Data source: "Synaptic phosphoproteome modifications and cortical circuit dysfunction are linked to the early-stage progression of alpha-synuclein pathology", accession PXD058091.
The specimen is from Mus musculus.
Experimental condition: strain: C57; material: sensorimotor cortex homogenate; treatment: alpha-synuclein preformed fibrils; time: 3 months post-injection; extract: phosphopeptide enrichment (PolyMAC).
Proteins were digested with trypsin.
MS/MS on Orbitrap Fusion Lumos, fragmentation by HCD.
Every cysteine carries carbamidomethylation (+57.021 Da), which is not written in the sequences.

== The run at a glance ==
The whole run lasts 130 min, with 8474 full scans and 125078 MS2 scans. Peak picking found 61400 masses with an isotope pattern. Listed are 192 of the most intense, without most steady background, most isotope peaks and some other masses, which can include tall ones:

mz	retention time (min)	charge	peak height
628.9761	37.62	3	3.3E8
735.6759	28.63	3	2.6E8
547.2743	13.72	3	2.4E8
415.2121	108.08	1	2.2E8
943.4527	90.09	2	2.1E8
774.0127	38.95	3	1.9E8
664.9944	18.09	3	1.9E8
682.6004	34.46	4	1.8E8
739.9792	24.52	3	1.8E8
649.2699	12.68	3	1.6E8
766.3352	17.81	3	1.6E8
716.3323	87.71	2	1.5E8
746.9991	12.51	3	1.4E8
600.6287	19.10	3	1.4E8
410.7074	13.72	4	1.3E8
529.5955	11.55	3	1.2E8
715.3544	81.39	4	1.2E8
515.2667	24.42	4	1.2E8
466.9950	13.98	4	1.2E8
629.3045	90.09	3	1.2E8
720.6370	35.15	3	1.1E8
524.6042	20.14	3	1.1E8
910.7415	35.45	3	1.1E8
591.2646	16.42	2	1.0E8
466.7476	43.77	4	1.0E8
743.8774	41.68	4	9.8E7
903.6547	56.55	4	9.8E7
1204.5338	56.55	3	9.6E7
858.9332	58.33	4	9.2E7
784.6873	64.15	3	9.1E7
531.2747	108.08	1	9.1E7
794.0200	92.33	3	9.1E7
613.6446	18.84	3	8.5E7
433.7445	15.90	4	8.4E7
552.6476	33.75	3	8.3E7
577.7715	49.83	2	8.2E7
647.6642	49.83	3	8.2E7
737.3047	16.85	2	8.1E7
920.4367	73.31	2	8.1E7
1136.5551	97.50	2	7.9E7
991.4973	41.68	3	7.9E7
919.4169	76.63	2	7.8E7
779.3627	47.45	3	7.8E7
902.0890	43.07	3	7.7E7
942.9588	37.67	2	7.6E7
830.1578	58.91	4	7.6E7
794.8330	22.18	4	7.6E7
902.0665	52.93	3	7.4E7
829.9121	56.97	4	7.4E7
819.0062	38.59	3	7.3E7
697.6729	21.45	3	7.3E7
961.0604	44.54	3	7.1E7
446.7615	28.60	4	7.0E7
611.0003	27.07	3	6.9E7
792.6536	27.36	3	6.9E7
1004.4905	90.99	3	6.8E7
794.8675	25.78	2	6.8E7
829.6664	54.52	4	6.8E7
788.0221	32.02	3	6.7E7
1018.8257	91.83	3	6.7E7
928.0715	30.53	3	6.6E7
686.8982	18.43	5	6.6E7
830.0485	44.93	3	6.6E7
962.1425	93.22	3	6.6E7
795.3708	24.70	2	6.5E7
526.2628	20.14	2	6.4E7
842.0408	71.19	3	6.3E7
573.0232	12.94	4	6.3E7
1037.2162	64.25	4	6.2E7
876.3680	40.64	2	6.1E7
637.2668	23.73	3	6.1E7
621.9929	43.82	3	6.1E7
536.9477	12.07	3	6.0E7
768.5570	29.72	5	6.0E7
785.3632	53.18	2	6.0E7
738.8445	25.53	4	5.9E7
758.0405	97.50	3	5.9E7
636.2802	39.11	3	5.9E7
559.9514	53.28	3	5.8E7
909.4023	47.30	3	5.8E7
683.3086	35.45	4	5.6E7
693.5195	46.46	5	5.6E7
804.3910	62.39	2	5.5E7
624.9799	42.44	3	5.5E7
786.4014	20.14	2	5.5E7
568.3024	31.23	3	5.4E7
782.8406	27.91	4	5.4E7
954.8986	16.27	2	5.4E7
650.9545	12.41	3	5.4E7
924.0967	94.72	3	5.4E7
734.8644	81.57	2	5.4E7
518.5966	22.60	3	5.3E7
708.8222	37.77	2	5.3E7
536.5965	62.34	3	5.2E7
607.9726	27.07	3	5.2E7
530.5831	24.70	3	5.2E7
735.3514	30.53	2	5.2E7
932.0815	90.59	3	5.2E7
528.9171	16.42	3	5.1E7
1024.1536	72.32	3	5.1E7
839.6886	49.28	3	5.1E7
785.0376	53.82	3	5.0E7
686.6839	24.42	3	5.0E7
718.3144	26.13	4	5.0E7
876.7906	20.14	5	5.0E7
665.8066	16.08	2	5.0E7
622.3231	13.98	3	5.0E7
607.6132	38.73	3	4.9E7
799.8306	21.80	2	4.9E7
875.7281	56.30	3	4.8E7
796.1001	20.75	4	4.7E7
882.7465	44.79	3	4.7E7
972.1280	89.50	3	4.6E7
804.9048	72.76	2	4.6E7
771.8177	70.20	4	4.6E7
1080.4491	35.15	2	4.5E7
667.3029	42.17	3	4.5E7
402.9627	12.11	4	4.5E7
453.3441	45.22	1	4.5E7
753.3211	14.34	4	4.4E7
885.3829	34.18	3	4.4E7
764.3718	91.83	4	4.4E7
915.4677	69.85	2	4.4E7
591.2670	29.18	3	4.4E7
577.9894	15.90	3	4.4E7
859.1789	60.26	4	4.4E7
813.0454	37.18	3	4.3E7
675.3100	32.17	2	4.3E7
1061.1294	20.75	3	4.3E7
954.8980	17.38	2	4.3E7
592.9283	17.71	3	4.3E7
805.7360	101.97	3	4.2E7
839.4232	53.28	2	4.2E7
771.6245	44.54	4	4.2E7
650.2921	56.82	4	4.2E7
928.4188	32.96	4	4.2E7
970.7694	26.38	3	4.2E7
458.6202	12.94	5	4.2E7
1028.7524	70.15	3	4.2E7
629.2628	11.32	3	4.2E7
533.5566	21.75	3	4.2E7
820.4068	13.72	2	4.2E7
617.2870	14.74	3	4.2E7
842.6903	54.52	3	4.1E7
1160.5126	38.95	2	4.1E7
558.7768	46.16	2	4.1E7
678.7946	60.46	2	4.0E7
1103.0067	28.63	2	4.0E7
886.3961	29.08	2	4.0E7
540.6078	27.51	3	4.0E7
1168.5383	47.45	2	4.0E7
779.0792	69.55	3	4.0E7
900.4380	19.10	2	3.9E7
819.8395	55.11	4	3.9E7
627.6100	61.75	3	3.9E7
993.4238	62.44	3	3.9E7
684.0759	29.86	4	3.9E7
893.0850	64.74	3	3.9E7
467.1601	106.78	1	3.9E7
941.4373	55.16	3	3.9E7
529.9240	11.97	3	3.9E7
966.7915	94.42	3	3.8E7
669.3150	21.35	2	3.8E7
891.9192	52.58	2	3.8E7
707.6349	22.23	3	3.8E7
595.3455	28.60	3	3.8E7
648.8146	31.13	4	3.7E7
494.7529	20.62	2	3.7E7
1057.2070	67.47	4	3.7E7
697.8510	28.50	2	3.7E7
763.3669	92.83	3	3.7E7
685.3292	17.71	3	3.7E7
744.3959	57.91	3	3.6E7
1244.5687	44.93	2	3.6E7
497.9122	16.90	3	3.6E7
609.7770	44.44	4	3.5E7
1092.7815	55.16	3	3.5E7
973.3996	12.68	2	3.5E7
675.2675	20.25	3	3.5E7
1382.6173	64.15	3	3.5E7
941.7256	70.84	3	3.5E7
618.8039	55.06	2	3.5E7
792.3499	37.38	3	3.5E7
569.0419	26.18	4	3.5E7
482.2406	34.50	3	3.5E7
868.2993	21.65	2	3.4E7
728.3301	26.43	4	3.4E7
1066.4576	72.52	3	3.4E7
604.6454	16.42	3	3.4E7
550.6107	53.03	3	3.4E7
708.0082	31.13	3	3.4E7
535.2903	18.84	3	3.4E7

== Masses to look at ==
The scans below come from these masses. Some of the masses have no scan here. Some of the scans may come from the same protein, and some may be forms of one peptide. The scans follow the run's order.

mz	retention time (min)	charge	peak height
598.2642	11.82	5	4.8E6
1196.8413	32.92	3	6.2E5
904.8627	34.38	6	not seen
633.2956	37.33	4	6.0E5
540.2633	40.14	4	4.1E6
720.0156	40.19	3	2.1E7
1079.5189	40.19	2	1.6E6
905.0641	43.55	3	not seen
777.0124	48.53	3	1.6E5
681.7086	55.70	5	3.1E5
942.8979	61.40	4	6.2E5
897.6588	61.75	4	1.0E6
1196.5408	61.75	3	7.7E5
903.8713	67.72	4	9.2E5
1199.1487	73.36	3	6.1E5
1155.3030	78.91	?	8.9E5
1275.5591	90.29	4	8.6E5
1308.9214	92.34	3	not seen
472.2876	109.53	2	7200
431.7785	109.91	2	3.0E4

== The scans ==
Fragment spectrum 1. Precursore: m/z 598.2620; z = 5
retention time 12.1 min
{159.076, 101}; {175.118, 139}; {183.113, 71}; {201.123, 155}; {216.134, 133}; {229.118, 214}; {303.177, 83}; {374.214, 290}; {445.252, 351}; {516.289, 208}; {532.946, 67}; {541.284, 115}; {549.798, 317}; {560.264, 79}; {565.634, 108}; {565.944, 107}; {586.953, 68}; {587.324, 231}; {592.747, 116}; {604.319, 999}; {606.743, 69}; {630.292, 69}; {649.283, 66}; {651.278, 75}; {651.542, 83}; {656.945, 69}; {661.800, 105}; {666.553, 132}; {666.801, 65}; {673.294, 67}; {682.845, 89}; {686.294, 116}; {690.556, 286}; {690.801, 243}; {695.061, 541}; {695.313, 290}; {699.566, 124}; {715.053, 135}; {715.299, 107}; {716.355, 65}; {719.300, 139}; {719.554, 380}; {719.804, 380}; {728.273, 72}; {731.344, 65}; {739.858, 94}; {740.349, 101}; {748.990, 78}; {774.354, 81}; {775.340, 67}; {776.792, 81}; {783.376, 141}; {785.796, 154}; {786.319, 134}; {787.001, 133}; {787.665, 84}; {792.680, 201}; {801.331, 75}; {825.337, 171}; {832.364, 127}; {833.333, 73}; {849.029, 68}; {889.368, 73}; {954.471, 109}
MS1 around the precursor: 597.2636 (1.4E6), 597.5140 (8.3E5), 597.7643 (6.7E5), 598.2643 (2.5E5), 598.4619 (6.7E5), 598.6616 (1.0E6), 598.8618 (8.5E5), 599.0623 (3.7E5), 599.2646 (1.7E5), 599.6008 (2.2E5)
Top candidate: IDASKNEEDEGHSNSS(+79.97)PRHTEAAAAQR, probability 0.60 or IDAS(+79.97)KNEEDEGHSNSSPRHTEAAAAQR, probability 0.20
From: Heterogeneous nuclear ribonucleoprotein D0 (Hnrnpd, Q60668), if the peptide is right
Peak labels (top candidate):
175.118: y1
201.123: a2
229.118: b2
303.177: y2
374.214: y3
445.252: y4
516.289: y5
587.324: y6
604.319: y11 2+
740.349: b7-H2O
787.001: y21 3+
954.471: y9

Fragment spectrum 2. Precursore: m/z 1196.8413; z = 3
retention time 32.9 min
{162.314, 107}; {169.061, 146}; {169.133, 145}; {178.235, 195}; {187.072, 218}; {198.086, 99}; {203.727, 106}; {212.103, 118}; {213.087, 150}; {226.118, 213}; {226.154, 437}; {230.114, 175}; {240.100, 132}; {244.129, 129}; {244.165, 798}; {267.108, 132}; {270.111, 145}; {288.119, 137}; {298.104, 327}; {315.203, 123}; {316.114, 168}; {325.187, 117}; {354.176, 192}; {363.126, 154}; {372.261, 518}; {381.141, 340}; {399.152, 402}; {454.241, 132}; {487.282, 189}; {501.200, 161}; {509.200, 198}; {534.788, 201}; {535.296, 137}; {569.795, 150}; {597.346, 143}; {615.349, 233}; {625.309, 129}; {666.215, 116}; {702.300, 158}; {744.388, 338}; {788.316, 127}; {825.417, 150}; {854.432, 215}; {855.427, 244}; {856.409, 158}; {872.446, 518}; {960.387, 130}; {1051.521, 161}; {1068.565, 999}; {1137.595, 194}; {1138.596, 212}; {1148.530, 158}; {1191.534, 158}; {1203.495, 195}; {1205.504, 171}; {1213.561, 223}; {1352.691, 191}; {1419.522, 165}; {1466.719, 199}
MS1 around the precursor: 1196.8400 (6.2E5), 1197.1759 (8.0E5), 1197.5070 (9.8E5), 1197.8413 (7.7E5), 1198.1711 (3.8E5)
Top candidate: EGETQSGTFEHESQSDFQNSQS(+79.97)PVQEQDKPK, probability 0.85
From: RNA binding motif protein 6 (Rbm6, S4R1W5)
Peak labels:
169.061: b2-H2O
187.072: b2
212.103: TQ-H2O internal
226.154: y2-H2O
230.114: TQ internal
244.129: DK internal
244.165: y2
267.108: EH internal
288.119: a3
298.104: b3-H2O
316.114: b3
325.187: PVQ internal
372.261: y3
399.152: b4-H2O
487.282: y4
534.788: y9 2+
597.346: y5-H2O
615.349: y5
744.388: y6
854.432: y7-H2O
855.427: y7-NH3
872.446: y7
1068.565: y9
1137.595: y10-H3PO4
1138.596: y10-H3PO4 isotope
1203.495: b11
1352.691: y12-H3PO4
1466.719: y13-H3PO4

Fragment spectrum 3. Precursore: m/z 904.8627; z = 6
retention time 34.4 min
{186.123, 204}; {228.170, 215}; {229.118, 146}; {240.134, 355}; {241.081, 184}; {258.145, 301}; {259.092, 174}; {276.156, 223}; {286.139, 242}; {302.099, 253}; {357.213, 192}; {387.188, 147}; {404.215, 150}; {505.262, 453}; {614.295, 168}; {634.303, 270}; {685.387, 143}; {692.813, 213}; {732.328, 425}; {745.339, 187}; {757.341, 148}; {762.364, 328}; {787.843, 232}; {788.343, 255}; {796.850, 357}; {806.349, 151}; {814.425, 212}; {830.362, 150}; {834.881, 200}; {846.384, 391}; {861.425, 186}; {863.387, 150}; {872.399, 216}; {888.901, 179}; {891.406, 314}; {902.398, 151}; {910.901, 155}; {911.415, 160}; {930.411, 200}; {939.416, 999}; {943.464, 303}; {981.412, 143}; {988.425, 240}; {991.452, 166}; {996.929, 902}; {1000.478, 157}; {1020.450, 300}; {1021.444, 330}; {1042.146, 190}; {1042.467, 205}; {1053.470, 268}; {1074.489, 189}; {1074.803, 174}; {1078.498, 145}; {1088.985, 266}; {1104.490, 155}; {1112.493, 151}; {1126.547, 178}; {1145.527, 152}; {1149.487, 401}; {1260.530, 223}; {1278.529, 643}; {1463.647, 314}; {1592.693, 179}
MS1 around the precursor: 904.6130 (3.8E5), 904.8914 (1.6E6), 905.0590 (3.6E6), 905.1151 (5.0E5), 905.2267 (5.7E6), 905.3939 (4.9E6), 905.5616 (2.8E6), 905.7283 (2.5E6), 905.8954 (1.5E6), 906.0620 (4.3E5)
Top candidate: no peptide assigned

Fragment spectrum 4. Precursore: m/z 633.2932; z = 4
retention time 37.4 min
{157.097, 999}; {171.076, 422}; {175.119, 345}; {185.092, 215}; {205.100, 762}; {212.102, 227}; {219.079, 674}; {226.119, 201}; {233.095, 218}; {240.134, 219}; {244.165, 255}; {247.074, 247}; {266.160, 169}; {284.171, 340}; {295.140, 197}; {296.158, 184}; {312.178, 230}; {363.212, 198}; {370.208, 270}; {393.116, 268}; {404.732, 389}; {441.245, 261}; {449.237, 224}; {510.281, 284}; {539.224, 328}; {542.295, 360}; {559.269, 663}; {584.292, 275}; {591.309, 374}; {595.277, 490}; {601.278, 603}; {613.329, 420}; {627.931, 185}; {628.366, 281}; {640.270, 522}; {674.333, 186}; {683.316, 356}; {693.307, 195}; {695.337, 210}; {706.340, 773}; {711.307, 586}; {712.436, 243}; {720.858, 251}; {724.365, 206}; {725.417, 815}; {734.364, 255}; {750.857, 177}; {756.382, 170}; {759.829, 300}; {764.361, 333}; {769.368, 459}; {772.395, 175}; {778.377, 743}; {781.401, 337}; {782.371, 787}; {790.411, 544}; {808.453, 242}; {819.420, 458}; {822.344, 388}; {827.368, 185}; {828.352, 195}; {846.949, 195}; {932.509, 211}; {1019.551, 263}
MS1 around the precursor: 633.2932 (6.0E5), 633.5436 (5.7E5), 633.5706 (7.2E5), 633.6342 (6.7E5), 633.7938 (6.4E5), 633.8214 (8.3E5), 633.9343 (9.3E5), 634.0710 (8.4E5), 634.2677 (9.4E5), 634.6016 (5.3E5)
Top candidate: TMTNNLEKNS(+79.97)QEQLLDAAHHR, probability 0.80 or TMT(+79.97)NNLEKNSQEQLLDAAHHR, probability 0.05
From: Bridge-like lipid transfer protein family member 1 (Bltp1, A2AAE1)
Peak labels (top candidate):
175.119: y1
205.100: a2
233.095: b2
296.158: y5 2+
312.178: y2
449.237: y3
591.309: y5
706.340: y6
819.420: y7
932.509: y8

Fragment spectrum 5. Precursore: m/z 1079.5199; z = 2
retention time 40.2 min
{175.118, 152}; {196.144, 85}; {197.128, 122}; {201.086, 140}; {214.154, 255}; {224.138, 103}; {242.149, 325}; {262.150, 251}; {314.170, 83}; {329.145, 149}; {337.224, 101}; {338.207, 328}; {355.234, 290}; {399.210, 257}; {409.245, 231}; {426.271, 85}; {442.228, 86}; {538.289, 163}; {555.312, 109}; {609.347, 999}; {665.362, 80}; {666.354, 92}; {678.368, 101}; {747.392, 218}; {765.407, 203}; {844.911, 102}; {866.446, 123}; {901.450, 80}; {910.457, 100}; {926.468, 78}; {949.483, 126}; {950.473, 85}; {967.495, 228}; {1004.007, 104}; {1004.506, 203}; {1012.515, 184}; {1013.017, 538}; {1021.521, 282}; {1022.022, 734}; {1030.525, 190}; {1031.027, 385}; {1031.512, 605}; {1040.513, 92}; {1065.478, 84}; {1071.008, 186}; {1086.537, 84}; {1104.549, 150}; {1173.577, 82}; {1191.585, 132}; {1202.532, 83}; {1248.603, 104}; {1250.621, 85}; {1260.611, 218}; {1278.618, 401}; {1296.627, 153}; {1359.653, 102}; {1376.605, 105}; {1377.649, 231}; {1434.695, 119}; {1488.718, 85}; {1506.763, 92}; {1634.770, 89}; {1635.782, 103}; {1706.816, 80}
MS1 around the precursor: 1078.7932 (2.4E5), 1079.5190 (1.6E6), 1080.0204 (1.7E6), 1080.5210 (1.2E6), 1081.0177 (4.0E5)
Top candidate: QLLAEQVSSHTTSS(+79.97)PLHSR, probability 0.98
From: Syntaxin-16 (Stx16, Q8BVI5)
Peak labels:
175.118: y1
201.086: AE internal
214.154: a2
224.138: b2-H2O
242.149: b2
262.150: y2
314.170: LAE internal
329.145: AEQ internal
337.224: b3-H2O
338.207: b3-NH3
355.234: b3
399.210: y3
409.245: b4-NH3
426.271: b4
442.228: LAEQ internal
538.289: b5-NH3
555.312: b5
609.347: y5
665.362: b6-H2O
666.354: b6-NH3
678.368: y6-H3PO4
765.407: b7-NH3
866.446: y8-H3PO4
967.495: y9-H3PO4
1030.525: precursor-H3PO4 2+
1031.027: precursor-H3PO4 2+ isotope
1065.478: y9
1071.008: precursor-NH3 2+
1104.549: y10-H3PO4
1191.585: y11-H3PO4
1202.532: y10
1278.618: b12-NH3
1376.605: y12
1634.770: y15-H3PO4
1635.782: y15-H3PO4 isotope

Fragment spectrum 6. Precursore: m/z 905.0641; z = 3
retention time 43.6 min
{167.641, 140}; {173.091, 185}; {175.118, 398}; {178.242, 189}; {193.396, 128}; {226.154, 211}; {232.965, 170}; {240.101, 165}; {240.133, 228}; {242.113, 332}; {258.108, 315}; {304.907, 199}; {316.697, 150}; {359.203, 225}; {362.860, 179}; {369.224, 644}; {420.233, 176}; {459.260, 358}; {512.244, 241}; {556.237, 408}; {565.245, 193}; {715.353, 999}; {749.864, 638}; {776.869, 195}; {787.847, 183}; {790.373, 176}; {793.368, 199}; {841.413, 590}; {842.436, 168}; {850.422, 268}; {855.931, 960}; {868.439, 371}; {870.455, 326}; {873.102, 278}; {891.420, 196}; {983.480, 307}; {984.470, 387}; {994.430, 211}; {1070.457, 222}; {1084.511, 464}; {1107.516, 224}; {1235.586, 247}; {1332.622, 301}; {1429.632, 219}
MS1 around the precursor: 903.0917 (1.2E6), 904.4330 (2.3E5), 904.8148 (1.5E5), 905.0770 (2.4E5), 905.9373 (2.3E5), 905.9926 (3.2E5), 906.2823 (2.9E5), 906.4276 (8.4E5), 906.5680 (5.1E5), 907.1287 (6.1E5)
Top candidate: no peptide assigned

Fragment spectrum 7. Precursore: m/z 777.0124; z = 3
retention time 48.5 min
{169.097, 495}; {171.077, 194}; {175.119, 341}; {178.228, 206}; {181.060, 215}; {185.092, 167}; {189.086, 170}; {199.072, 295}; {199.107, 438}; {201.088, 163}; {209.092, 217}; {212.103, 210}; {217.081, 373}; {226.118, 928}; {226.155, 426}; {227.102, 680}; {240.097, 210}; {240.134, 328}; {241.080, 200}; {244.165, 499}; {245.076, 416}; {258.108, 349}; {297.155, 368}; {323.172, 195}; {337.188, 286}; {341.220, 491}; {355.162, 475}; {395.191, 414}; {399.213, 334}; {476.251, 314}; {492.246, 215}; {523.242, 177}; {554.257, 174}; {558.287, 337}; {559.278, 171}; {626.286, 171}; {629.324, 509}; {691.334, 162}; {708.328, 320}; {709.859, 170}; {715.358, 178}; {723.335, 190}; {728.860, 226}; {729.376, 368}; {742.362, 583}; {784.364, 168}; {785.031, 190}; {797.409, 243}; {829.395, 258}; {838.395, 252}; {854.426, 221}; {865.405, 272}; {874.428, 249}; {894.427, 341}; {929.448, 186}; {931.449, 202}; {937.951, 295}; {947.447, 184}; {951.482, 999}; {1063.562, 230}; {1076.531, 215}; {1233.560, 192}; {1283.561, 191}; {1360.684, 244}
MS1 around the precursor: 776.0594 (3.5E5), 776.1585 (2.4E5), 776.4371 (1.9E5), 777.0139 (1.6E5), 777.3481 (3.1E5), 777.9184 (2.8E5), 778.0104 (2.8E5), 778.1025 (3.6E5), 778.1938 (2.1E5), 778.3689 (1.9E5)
Top candidate: DELSLEDSSRGES(+79.97)PVTADVSR, probability 0.45 or DELSLEDSSRGESPVT(+79.97)ADVSR, probability 0.20 or DELSLEDS(+79.97)SRGESPVTADVSR, probability 0.10 or DELSLEDSS(+79.97)RGESPVTADVSR, probability 0.05
From: Stromal interaction molecule 2 (Stim2, P83093)
Peak labels (top candidate):
175.119: y1
217.081: a2
245.076: b2
476.251: y4
558.287: b5
715.358: y14-H3PO4 2+
729.376: y7-H2O

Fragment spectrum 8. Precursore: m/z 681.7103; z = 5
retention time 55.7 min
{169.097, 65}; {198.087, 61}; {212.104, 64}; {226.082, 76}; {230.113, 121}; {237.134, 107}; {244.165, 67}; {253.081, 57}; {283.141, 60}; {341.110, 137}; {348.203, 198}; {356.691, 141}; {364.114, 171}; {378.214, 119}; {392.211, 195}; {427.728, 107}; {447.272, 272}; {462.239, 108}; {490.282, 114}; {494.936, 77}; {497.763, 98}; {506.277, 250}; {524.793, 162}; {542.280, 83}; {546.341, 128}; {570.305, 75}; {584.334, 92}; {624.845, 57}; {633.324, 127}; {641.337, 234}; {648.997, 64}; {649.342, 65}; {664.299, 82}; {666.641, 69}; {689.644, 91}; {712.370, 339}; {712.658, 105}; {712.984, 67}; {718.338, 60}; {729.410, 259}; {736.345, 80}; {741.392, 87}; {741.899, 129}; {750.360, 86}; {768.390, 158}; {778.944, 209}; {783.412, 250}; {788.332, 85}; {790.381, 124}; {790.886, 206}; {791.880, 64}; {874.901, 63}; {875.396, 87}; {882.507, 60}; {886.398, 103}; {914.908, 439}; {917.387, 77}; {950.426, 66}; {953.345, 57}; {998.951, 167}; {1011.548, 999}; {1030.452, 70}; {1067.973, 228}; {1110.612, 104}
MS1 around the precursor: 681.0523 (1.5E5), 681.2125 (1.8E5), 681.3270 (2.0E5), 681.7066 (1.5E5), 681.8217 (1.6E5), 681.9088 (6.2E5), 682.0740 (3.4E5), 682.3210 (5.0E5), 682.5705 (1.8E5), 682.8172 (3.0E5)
Top candidate: RPAASSAAAAS(+79.97)AAASSPAGGGGEAQELLEHCGVCR, probability 0.40 or RPAASSAAAASAAASS(+79.97)PAGGGGEAQELLEHCGVCR, probability 0.40 or RPAASSAAAASAAAS(+79.97)SPAGGGGEAQELLEHCGVCR, probability 0.10
From: Transcription intermediary factor 1-beta (Trim28, Q62318)
Peak labels (top candidate):
212.104: AAS-H2O internal
230.113: AAS internal
237.134: b2-NH3
283.141: PAGG internal
356.691: b8 2+
392.211: b9 2+
427.728: b10 2+
462.239: b11-H3PO4 2+
497.763: b12-H3PO4 2+
570.305: b6
641.337: b7
712.370: b8
736.345: y12 2+
768.390: b19-H3PO4 2+
783.412: b9
788.332: y6
886.398: y16 2+
914.908: y17 2+
950.426: y18 2+
998.951: y19 2+
1030.452: y8

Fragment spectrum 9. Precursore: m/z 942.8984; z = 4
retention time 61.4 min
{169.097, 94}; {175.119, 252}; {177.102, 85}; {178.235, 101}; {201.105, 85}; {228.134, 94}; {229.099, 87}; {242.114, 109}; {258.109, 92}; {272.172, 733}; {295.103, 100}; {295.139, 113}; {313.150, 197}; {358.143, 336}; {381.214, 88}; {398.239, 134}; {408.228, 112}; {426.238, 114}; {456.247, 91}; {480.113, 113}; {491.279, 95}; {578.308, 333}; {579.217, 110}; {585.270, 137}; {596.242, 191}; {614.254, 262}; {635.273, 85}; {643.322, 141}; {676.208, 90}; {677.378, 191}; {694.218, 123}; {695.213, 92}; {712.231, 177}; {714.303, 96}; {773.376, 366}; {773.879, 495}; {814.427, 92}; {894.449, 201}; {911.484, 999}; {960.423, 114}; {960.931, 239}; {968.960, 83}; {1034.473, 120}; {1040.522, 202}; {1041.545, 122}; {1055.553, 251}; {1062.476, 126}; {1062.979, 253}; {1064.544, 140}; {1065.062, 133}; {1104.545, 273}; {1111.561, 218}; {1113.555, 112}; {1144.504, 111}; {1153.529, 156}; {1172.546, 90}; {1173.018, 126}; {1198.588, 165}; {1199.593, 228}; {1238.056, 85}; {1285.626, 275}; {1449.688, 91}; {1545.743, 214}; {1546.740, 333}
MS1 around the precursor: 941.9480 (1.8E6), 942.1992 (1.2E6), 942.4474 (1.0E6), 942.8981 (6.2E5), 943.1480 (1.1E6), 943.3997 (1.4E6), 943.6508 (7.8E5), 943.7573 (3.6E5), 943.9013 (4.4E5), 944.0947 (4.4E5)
Top candidate: QGS(+79.97)GSSQPMEVQEGYGFGSDDPYSSAEPHVSGMKR, probability 0.55 or QGSGS(+79.97)SQPMEVQEGYGFGSDDPYSSAEPHVSGMKR, probability 0.35
From: Transcription intermediary factor 1-beta (Trim28, Q62318)
Peak labels (top candidate):
175.119: y1
201.105: PM-CO internal
228.134: VQ internal
229.099: PM internal
258.109: QE internal
295.139: SQP-H2O internal
313.150: SQP internal
358.143: PME internal
456.247: y8 2+
480.113: b5-NH3
491.279: y4
578.308: y5
585.270: PMEVQ internal
614.254: b7-H3PO4
643.322: y12 2+
677.378: y6
694.218: b7-H2O
695.213: b7-NH3
712.231: b7
773.376: y14 2+
773.879: y14 2+ isotope
814.427: y7
894.449: y8-NH3
911.484: y8
960.423: y18 2+
960.931: y18 2+ isotope
1040.522: y9
1062.476: y20 2+
1062.979: y20 2+ isotope
1111.561: y10
1198.588: y11
1199.593: y11 isotope
1285.626: y12
1545.743: y14
1546.740: y14 isotope

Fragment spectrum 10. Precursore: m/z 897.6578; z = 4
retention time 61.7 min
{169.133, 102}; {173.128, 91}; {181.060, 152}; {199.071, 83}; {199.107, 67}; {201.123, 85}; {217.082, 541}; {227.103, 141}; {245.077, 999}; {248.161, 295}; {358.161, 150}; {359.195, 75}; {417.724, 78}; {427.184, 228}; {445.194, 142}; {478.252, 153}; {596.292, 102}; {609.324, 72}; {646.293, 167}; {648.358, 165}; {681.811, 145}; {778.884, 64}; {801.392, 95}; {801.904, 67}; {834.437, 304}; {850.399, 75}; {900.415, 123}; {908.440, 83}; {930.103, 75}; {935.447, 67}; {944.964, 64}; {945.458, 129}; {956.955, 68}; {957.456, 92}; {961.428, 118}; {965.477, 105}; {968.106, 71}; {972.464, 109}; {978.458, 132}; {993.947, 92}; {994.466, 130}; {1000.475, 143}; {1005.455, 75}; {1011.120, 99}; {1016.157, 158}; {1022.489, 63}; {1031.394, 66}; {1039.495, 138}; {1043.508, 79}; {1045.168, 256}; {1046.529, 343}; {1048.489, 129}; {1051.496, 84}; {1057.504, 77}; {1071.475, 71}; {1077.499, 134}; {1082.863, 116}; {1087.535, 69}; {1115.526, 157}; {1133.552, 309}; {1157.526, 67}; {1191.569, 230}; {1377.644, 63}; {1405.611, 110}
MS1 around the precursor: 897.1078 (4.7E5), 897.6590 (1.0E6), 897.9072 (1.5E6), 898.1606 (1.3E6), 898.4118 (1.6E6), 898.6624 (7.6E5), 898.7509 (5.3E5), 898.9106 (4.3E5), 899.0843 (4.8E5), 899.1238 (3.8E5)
Top candidate: DELSLEDSSRGESPVTADVSRGS(+79.97)PECVGLTETK, probability 0.80 or DELSLEDSSRGESPVTADVS(+79.97)RGSPECVGLTETK, probability 0.10
From: Stromal interaction molecule 2 (Stim2, P83093)
Peak labels (top candidate):
173.128: LS-CO internal
199.107: PE-CO internal
201.123: LS internal
217.082: a2
227.103: PE internal
245.077: b2
248.161: y2
358.161: b3
359.195: y3-H2O
427.184: b4-H2O
445.194: b4
478.252: y4
648.358: y6
850.399: y15 2+
900.415: y25 3+
944.964: y18-H3PO4 2+
945.458: y18-H3PO4 2+ isotope
993.947: y18 2+
994.466: b19 2+
1048.489: y29 3+
1077.499: y30 3+
1133.552: y10
1405.611: b13

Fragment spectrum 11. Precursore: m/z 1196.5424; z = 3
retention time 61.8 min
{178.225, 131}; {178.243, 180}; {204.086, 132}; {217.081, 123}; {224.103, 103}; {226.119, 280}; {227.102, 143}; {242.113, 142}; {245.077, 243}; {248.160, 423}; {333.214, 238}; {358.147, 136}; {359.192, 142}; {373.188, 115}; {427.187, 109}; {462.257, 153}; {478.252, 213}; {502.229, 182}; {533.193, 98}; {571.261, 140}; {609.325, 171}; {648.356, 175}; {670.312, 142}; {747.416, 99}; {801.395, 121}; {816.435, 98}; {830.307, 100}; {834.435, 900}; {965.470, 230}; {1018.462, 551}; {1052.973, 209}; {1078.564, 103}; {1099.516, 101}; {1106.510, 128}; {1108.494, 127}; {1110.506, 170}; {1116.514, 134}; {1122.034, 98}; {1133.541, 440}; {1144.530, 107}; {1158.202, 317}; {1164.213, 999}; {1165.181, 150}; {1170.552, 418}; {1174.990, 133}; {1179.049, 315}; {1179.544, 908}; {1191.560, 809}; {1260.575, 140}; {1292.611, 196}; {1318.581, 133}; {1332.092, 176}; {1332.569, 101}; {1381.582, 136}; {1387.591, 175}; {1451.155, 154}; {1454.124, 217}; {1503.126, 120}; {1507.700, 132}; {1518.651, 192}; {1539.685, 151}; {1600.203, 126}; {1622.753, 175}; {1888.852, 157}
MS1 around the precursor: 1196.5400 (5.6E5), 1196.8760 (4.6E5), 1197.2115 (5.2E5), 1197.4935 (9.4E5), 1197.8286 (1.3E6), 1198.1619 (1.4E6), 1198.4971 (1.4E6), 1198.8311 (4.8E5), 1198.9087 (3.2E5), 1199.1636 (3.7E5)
Top candidate: DELSLEDSSRGESPVTADVSRGS(+79.97)PECVGLTETK, probability 0.80 or DELSLEDSSRGESPVTADVS(+79.97)RGSPECVGLTETK, probability 0.05
From: Stromal interaction molecule 2 (Stim2, P83093)
Peak labels (top candidate):
217.081: a2
245.077: b2
248.160: y2
359.192: y3-H2O
427.187: b4-H2O
478.252: y4
648.356: y6
747.416: y7
801.395: y15-H3PO4 2+
1116.514: y10-NH3
1133.541: y10
1144.530: b22 2+
1158.202: y32 3+
1179.049: b23-H3PO4 2+
1179.544: y23-H3PO4 2+
1318.581: b12
1332.092: b25-H2O 2+
1332.569: b25-NH3 2+
1387.591: b13-H2O
1451.155: y27 2+
1888.852: b18

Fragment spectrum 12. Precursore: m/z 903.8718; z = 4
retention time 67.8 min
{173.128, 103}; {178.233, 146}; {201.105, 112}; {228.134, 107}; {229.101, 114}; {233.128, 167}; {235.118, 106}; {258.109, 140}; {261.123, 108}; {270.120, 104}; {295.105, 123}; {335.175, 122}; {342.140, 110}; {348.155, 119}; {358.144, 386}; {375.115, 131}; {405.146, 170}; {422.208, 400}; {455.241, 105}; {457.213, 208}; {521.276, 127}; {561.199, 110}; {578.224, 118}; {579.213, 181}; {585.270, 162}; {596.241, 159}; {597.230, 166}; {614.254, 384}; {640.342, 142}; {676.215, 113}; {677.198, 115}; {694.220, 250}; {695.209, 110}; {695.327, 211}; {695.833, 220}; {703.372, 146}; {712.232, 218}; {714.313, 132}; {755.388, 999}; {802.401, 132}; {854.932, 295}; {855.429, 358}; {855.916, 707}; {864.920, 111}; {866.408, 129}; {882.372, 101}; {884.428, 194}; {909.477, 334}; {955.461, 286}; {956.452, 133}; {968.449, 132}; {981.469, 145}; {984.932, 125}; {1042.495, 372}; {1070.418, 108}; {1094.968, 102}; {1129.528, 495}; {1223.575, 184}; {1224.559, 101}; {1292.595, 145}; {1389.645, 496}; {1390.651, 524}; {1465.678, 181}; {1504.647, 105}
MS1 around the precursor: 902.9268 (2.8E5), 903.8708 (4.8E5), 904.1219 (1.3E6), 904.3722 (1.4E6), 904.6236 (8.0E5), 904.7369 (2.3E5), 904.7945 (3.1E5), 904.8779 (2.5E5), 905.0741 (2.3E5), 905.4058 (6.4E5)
Top candidate: QGSGS(+79.97)SQPMEVQEGYGFGSDDPYSSAEPHVSGMK, probability 0.40 or QGS(+79.97)GSSQPMEVQEGYGFGSDDPYSSAEPHVSGMK, probability 0.35 or QGSGSS(+79.97)QPMEVQEGYGFGSDDPYSSAEPHVSGMK, probability 0.10
From: Transcription intermediary factor 1-beta (Trim28, Q62318)
Peak labels (top candidate):
261.123: y2-NH3
335.175: y3
348.155: PYS internal
358.144: PME internal
375.115: GSDD internal
422.208: y4
457.213: PMEV internal
521.276: y5
585.270: PMEVQ internal
614.254: b7-H3PO4
694.220: b7-H2O
695.209: b7-NH3
695.327: y13 2+
695.833: y13 2+ isotope
712.232: b7
714.313: PMEVQE internal
755.388: y7
866.408: y8-H2O
882.372: y17 2+
884.428: y8
955.461: y9
1042.495: y10
1129.528: y11
1292.595: y12
1389.645: y13
1390.651: y13 isotope

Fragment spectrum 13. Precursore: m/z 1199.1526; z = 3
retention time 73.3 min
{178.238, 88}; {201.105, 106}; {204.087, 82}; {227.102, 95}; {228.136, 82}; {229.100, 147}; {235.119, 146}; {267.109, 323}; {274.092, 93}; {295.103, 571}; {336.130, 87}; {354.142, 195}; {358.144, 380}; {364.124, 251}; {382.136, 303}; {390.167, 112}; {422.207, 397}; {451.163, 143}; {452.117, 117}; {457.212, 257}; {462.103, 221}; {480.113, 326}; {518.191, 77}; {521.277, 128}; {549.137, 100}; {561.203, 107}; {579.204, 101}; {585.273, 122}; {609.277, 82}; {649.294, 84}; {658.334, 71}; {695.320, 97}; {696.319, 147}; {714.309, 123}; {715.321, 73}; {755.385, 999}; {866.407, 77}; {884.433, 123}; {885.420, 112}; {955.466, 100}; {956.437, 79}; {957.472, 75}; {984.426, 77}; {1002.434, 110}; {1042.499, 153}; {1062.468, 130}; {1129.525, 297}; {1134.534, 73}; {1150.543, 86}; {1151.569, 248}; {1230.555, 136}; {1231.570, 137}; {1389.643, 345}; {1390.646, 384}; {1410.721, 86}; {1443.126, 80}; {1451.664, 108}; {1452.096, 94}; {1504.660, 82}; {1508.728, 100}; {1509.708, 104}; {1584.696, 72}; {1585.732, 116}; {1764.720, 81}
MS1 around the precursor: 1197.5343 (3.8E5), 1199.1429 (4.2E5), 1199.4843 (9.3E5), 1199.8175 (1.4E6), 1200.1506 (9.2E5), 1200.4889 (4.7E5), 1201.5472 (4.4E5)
Top candidate: (-17.03)-QGS(+79.97)GSSQPMEVQEGYGFGSDDPYSSAEPHVSGMK, probability 0.85
From: Transcription intermediary factor 1-beta (Trim28, Q62318)
Peak labels:
201.105: PM-CO internal
227.102: EP internal
228.136: VQ internal
229.100: PM internal
235.119: PH internal
295.103: b4-H3PO4
358.144: PME internal
382.136: b5-H3PO4
422.207: y4
452.117: a5
457.212: PMEV internal
462.103: b5-H2O
480.113: b5
521.277: y5
549.137: b6-H2O
585.273: PMEVQ internal
609.277: PHVSGM internal
658.334: y6
695.320: y13 2+
714.309: PMEVQE internal
755.385: y7
884.433: y8
955.466: y9
984.426: y19 2+
1042.499: y10
1129.525: y11
1389.643: y13
1390.646: y13 isotope
1504.660: y14

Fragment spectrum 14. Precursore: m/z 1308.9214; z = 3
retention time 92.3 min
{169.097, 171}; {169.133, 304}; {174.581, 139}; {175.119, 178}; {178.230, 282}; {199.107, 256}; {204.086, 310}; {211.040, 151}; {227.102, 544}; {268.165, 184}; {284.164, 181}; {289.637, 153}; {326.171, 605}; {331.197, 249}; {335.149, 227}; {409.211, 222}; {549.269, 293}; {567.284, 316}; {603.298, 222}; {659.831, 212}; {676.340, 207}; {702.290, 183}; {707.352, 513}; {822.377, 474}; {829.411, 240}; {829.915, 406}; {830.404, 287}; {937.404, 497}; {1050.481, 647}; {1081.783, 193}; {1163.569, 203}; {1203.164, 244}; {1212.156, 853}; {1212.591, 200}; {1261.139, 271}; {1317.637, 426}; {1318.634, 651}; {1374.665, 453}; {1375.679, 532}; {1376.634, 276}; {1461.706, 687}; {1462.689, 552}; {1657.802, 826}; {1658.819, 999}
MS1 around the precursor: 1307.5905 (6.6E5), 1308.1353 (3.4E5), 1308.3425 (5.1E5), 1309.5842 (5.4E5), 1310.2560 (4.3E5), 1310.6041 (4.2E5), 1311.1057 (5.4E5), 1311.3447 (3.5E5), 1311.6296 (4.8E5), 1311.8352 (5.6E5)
Top candidate: LAS(+79.97)PSGS(+79.97)TSS(+79.97)GLEVVAPEVTSAPVSGPGILDDSATICR, probability 0.10 or LAS(+79.97)PS(+79.97)GSTSS(+79.97)GLEVVAPEVTSAPVSGPGILDDSATICR, probability 0.10 or LAS(+79.97)PS(+79.97)GS(+79.97)TSSGLEVVAPEVTSAPVSGPGILDDSATICR, probability 0.10 or LAS(+79.97)PS(+79.97)GSTS(+79.97)SGLEVVAPEVTSAPVSGPGILDDSATICR, probability 0.10
From: Transcription intermediary factor 1-beta (Trim28, Q62318), if the peptide is right
Peak labels (top candidate):
175.119: y1
268.165: VAP internal
326.171: PEV internal
335.149: y2
603.298: y5-NH3
707.352: y6
822.377: y7
829.411: y16 2+
829.915: y16 2+ isotope
937.404: y8
1050.481: y9
1163.569: y10
1317.637: y12
1318.634: y12 isotope
1374.665: y13
1375.679: y13 isotope
1461.706: y14
1657.802: y16
1658.819: y16 isotope

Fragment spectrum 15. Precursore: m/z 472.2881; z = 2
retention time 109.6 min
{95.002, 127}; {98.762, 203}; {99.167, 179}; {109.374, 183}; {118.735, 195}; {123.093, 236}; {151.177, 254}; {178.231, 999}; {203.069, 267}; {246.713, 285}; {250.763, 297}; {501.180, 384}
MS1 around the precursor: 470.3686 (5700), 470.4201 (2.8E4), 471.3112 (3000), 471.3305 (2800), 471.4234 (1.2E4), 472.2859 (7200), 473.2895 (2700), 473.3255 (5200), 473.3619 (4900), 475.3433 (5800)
Top candidate: none found

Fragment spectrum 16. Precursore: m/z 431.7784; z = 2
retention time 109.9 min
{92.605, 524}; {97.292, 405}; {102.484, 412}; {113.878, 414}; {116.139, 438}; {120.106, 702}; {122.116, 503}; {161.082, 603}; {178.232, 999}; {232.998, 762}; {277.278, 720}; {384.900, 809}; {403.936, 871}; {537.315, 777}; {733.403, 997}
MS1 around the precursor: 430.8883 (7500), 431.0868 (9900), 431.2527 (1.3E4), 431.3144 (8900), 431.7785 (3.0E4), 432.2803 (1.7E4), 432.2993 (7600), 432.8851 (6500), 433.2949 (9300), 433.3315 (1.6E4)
Top candidate: LVLKAYR, probability 0.50
From: Protein SHQ1 homolog (Shq1, Q7TMX5), if the peptide is right
Peak labels:
537.315: y4

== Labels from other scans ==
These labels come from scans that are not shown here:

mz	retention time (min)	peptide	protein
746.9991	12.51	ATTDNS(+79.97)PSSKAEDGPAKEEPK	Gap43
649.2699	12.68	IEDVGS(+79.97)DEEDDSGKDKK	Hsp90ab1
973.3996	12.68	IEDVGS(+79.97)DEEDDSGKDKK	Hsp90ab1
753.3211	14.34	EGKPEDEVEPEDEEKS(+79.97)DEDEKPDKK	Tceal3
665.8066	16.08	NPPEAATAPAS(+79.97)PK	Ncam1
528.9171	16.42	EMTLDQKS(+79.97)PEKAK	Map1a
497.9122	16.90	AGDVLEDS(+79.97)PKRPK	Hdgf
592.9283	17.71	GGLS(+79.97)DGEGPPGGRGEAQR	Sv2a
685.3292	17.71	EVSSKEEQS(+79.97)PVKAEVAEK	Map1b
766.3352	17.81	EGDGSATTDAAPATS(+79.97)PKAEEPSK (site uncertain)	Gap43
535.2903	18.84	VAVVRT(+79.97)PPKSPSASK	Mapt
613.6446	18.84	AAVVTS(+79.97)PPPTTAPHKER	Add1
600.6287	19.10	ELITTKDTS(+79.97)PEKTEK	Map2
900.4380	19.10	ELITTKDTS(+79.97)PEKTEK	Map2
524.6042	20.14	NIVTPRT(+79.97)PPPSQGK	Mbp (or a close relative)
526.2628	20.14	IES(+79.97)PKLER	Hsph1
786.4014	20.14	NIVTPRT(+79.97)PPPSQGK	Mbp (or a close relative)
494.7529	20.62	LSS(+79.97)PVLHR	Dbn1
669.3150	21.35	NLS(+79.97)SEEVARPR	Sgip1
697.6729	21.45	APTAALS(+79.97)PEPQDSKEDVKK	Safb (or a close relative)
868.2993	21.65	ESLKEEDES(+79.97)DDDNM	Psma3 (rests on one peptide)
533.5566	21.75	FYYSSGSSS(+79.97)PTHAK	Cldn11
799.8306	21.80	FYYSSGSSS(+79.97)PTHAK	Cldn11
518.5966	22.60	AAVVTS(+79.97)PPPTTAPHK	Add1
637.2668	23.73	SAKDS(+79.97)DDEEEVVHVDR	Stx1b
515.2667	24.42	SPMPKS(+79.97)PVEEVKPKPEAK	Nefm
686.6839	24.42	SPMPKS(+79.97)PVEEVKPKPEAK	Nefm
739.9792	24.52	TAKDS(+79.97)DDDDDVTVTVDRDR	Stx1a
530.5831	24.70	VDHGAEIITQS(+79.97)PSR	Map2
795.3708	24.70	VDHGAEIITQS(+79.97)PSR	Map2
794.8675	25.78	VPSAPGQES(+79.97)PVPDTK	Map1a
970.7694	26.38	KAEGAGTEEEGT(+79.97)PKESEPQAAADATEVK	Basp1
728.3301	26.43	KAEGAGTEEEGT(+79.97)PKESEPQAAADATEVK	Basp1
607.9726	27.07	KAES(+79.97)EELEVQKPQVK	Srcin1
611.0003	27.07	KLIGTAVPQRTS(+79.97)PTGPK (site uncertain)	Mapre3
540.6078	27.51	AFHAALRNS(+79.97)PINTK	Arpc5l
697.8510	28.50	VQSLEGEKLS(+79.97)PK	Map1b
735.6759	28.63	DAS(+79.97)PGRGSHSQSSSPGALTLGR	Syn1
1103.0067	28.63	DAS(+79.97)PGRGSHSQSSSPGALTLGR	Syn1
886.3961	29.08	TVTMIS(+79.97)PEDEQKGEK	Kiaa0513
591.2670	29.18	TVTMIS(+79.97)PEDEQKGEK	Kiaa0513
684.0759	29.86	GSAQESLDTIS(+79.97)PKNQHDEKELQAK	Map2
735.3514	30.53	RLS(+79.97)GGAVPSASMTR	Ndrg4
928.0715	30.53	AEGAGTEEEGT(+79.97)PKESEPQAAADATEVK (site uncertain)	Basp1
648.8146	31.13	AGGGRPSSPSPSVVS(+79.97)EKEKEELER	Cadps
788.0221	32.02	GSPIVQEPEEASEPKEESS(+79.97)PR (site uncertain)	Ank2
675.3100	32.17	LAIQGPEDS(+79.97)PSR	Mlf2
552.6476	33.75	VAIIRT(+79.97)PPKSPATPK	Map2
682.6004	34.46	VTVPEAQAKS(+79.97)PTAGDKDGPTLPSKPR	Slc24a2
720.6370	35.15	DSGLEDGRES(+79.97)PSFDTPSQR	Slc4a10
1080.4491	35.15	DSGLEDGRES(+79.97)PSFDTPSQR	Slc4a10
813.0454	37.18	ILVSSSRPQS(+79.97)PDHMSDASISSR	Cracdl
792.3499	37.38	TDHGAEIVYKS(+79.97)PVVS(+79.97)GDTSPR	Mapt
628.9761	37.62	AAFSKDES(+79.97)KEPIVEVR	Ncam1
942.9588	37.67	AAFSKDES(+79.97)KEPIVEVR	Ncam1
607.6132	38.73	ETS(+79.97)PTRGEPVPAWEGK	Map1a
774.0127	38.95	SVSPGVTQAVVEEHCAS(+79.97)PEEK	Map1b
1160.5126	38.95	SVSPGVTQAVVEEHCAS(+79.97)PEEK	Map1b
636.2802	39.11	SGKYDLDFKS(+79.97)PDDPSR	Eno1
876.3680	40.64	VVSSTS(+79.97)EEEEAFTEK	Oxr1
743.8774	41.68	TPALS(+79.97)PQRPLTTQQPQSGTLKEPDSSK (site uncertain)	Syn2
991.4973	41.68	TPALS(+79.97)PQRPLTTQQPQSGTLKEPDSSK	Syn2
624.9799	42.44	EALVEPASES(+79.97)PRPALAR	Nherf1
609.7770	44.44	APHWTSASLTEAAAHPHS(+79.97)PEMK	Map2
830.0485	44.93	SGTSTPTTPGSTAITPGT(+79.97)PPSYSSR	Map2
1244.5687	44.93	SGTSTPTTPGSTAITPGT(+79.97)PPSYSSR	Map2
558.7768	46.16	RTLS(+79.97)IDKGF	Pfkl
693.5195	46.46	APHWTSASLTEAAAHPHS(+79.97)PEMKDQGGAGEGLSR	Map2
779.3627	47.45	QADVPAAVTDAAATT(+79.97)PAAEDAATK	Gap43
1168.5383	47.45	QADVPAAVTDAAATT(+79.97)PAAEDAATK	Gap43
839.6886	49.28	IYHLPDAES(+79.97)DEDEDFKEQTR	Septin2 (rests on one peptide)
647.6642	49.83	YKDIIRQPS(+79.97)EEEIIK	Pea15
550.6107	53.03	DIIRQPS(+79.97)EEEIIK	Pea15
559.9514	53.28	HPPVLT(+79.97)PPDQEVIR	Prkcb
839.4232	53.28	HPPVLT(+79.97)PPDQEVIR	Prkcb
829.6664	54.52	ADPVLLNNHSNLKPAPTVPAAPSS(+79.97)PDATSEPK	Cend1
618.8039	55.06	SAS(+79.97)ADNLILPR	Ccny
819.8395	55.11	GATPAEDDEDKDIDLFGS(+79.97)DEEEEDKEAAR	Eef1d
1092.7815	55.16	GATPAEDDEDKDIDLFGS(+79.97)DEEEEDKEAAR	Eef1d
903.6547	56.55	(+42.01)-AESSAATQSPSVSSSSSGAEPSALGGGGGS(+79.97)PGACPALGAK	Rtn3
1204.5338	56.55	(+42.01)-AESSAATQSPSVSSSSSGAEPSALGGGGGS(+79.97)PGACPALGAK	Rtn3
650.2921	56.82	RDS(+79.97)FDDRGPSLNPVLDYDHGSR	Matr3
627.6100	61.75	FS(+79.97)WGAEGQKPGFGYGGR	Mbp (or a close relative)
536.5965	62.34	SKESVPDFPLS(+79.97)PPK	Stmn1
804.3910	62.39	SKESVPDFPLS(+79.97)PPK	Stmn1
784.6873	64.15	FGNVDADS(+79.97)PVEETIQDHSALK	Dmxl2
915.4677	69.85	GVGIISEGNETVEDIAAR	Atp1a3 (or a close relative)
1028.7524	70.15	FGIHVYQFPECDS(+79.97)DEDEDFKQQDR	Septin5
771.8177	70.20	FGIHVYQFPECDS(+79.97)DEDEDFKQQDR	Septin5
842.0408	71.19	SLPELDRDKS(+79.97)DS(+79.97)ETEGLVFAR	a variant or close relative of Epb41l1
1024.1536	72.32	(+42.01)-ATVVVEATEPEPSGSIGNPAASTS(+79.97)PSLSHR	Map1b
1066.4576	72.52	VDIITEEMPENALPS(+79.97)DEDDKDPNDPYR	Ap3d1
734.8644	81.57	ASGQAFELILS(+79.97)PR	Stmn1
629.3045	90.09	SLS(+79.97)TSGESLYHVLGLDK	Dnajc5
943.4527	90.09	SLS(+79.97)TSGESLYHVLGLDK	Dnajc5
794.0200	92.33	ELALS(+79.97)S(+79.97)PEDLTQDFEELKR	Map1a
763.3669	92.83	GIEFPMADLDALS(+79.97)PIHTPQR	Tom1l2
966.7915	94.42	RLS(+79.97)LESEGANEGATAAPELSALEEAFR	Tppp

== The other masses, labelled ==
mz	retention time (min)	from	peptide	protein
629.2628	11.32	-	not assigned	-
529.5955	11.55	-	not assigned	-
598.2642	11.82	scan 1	IDASKNEEDEGHSNSS(+79.97)PRHTEAAAAQR (uncertain)	Hnrnpd, if the peptide is right
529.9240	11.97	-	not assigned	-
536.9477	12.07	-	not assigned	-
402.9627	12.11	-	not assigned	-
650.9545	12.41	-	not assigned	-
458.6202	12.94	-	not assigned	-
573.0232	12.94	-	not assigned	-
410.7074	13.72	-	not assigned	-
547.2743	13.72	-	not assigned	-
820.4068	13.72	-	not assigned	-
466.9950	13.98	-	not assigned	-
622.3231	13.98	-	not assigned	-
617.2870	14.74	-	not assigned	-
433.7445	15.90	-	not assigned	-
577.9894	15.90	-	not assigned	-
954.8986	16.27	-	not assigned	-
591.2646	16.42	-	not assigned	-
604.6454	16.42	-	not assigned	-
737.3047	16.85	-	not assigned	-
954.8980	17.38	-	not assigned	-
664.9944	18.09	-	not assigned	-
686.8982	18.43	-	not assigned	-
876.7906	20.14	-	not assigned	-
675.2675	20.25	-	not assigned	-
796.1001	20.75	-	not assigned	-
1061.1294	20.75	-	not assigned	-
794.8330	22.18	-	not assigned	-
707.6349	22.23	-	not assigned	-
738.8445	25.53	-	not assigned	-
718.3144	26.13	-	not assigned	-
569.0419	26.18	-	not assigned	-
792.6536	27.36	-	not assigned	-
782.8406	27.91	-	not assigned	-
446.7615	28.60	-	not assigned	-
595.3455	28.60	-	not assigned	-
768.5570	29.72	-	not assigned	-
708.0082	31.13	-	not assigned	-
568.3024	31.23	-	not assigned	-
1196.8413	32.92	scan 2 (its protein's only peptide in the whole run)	EGETQSGTFEHESQSDFQNSQS(+79.97)PVQEQDKPK	Rbm6 (rests on one peptide)
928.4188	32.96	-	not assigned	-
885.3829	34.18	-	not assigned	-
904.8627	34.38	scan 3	not assigned	-
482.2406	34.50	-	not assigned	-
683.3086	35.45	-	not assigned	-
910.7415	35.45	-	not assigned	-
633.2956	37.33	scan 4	TMTNNLEKNS(+79.97)QEQLLDAAHHR (site uncertain)	Bltp1
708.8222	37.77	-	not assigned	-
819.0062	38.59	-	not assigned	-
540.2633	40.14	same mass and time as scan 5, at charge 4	QLLAEQVSSHTTSS(+79.97)PLHSR	Stx16
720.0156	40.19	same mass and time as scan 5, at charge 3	QLLAEQVSSHTTSS(+79.97)PLHSR	Stx16
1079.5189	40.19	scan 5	QLLAEQVSSHTTSS(+79.97)PLHSR	Stx16
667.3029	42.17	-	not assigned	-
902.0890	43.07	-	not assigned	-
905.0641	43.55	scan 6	not assigned	-
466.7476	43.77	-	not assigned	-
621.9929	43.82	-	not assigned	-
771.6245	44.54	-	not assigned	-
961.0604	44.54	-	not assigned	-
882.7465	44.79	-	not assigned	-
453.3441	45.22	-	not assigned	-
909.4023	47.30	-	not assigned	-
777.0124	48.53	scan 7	DELSLEDSSRGES(+79.97)PVTADVSR (site uncertain)	Stim2
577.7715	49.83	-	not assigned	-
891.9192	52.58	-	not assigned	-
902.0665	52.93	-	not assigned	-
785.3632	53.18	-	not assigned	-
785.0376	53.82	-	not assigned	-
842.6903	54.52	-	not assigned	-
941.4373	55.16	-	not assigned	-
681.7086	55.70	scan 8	RPAASSAAAAS(+79.97)AAASSPAGGGGEAQELLEHCGVCR (site uncertain)	Trim28
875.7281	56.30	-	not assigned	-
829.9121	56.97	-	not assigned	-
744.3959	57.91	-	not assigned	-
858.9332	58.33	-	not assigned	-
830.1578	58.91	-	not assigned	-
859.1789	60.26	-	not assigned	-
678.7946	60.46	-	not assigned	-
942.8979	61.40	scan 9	QGS(+79.97)GSSQPMEVQEGYGFGSDDPYSSAEPHVSGMKR (site uncertain)	Trim28
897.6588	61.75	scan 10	DELSLEDSSRGESPVTADVSRGS(+79.97)PECVGLTETK (site uncertain)	Stim2
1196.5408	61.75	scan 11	DELSLEDSSRGESPVTADVSRGS(+79.97)PECVGLTETK (site uncertain)	Stim2
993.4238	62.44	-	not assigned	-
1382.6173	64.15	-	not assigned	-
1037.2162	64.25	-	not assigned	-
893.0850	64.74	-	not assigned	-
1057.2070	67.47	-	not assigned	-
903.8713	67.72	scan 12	QGSGS(+79.97)SQPMEVQEGYGFGSDDPYSSAEPHVSGMK (site uncertain)	Trim28
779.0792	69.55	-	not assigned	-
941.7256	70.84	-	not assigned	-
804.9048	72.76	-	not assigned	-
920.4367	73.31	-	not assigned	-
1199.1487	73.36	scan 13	(-17.03)-QGS(+79.97)GSSQPMEVQEGYGFGSDDPYSSAEPHVSGMK	Trim28
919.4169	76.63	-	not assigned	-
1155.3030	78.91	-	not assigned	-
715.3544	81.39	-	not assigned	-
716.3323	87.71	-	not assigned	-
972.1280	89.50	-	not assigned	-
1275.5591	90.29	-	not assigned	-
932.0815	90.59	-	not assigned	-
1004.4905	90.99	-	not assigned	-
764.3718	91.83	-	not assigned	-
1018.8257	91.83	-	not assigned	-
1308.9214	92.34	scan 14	LAS(+79.97)PSGS(+79.97)TSS(+79.97)GLEVVAPEVTSAPVSGPGILDDSATICR (only a guess)	Trim28, if the peptide is right
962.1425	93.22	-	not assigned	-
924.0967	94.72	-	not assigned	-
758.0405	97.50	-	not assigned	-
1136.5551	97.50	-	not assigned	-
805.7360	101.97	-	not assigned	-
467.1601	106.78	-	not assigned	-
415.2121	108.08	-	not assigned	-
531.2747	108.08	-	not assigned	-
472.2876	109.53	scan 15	not assigned	-
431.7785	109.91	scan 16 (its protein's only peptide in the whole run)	LVLKAYR (uncertain)	Shq1, if the peptide is right (rests on one peptide)

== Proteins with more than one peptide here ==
- Scans 7, 10 and 11: 2 peptides of Stromal interaction molecule 2 (Stim2, P83093). These scans cover residues 628-660 of its 746 residues.
- Scans 8, 9, 12 and 13: 3 peptides of Transcription intermediary factor 1-beta (Trim28, Q62318). These scans cover residues 36-70 and 436-470 of its 834 residues. Scan 14 may belong here too.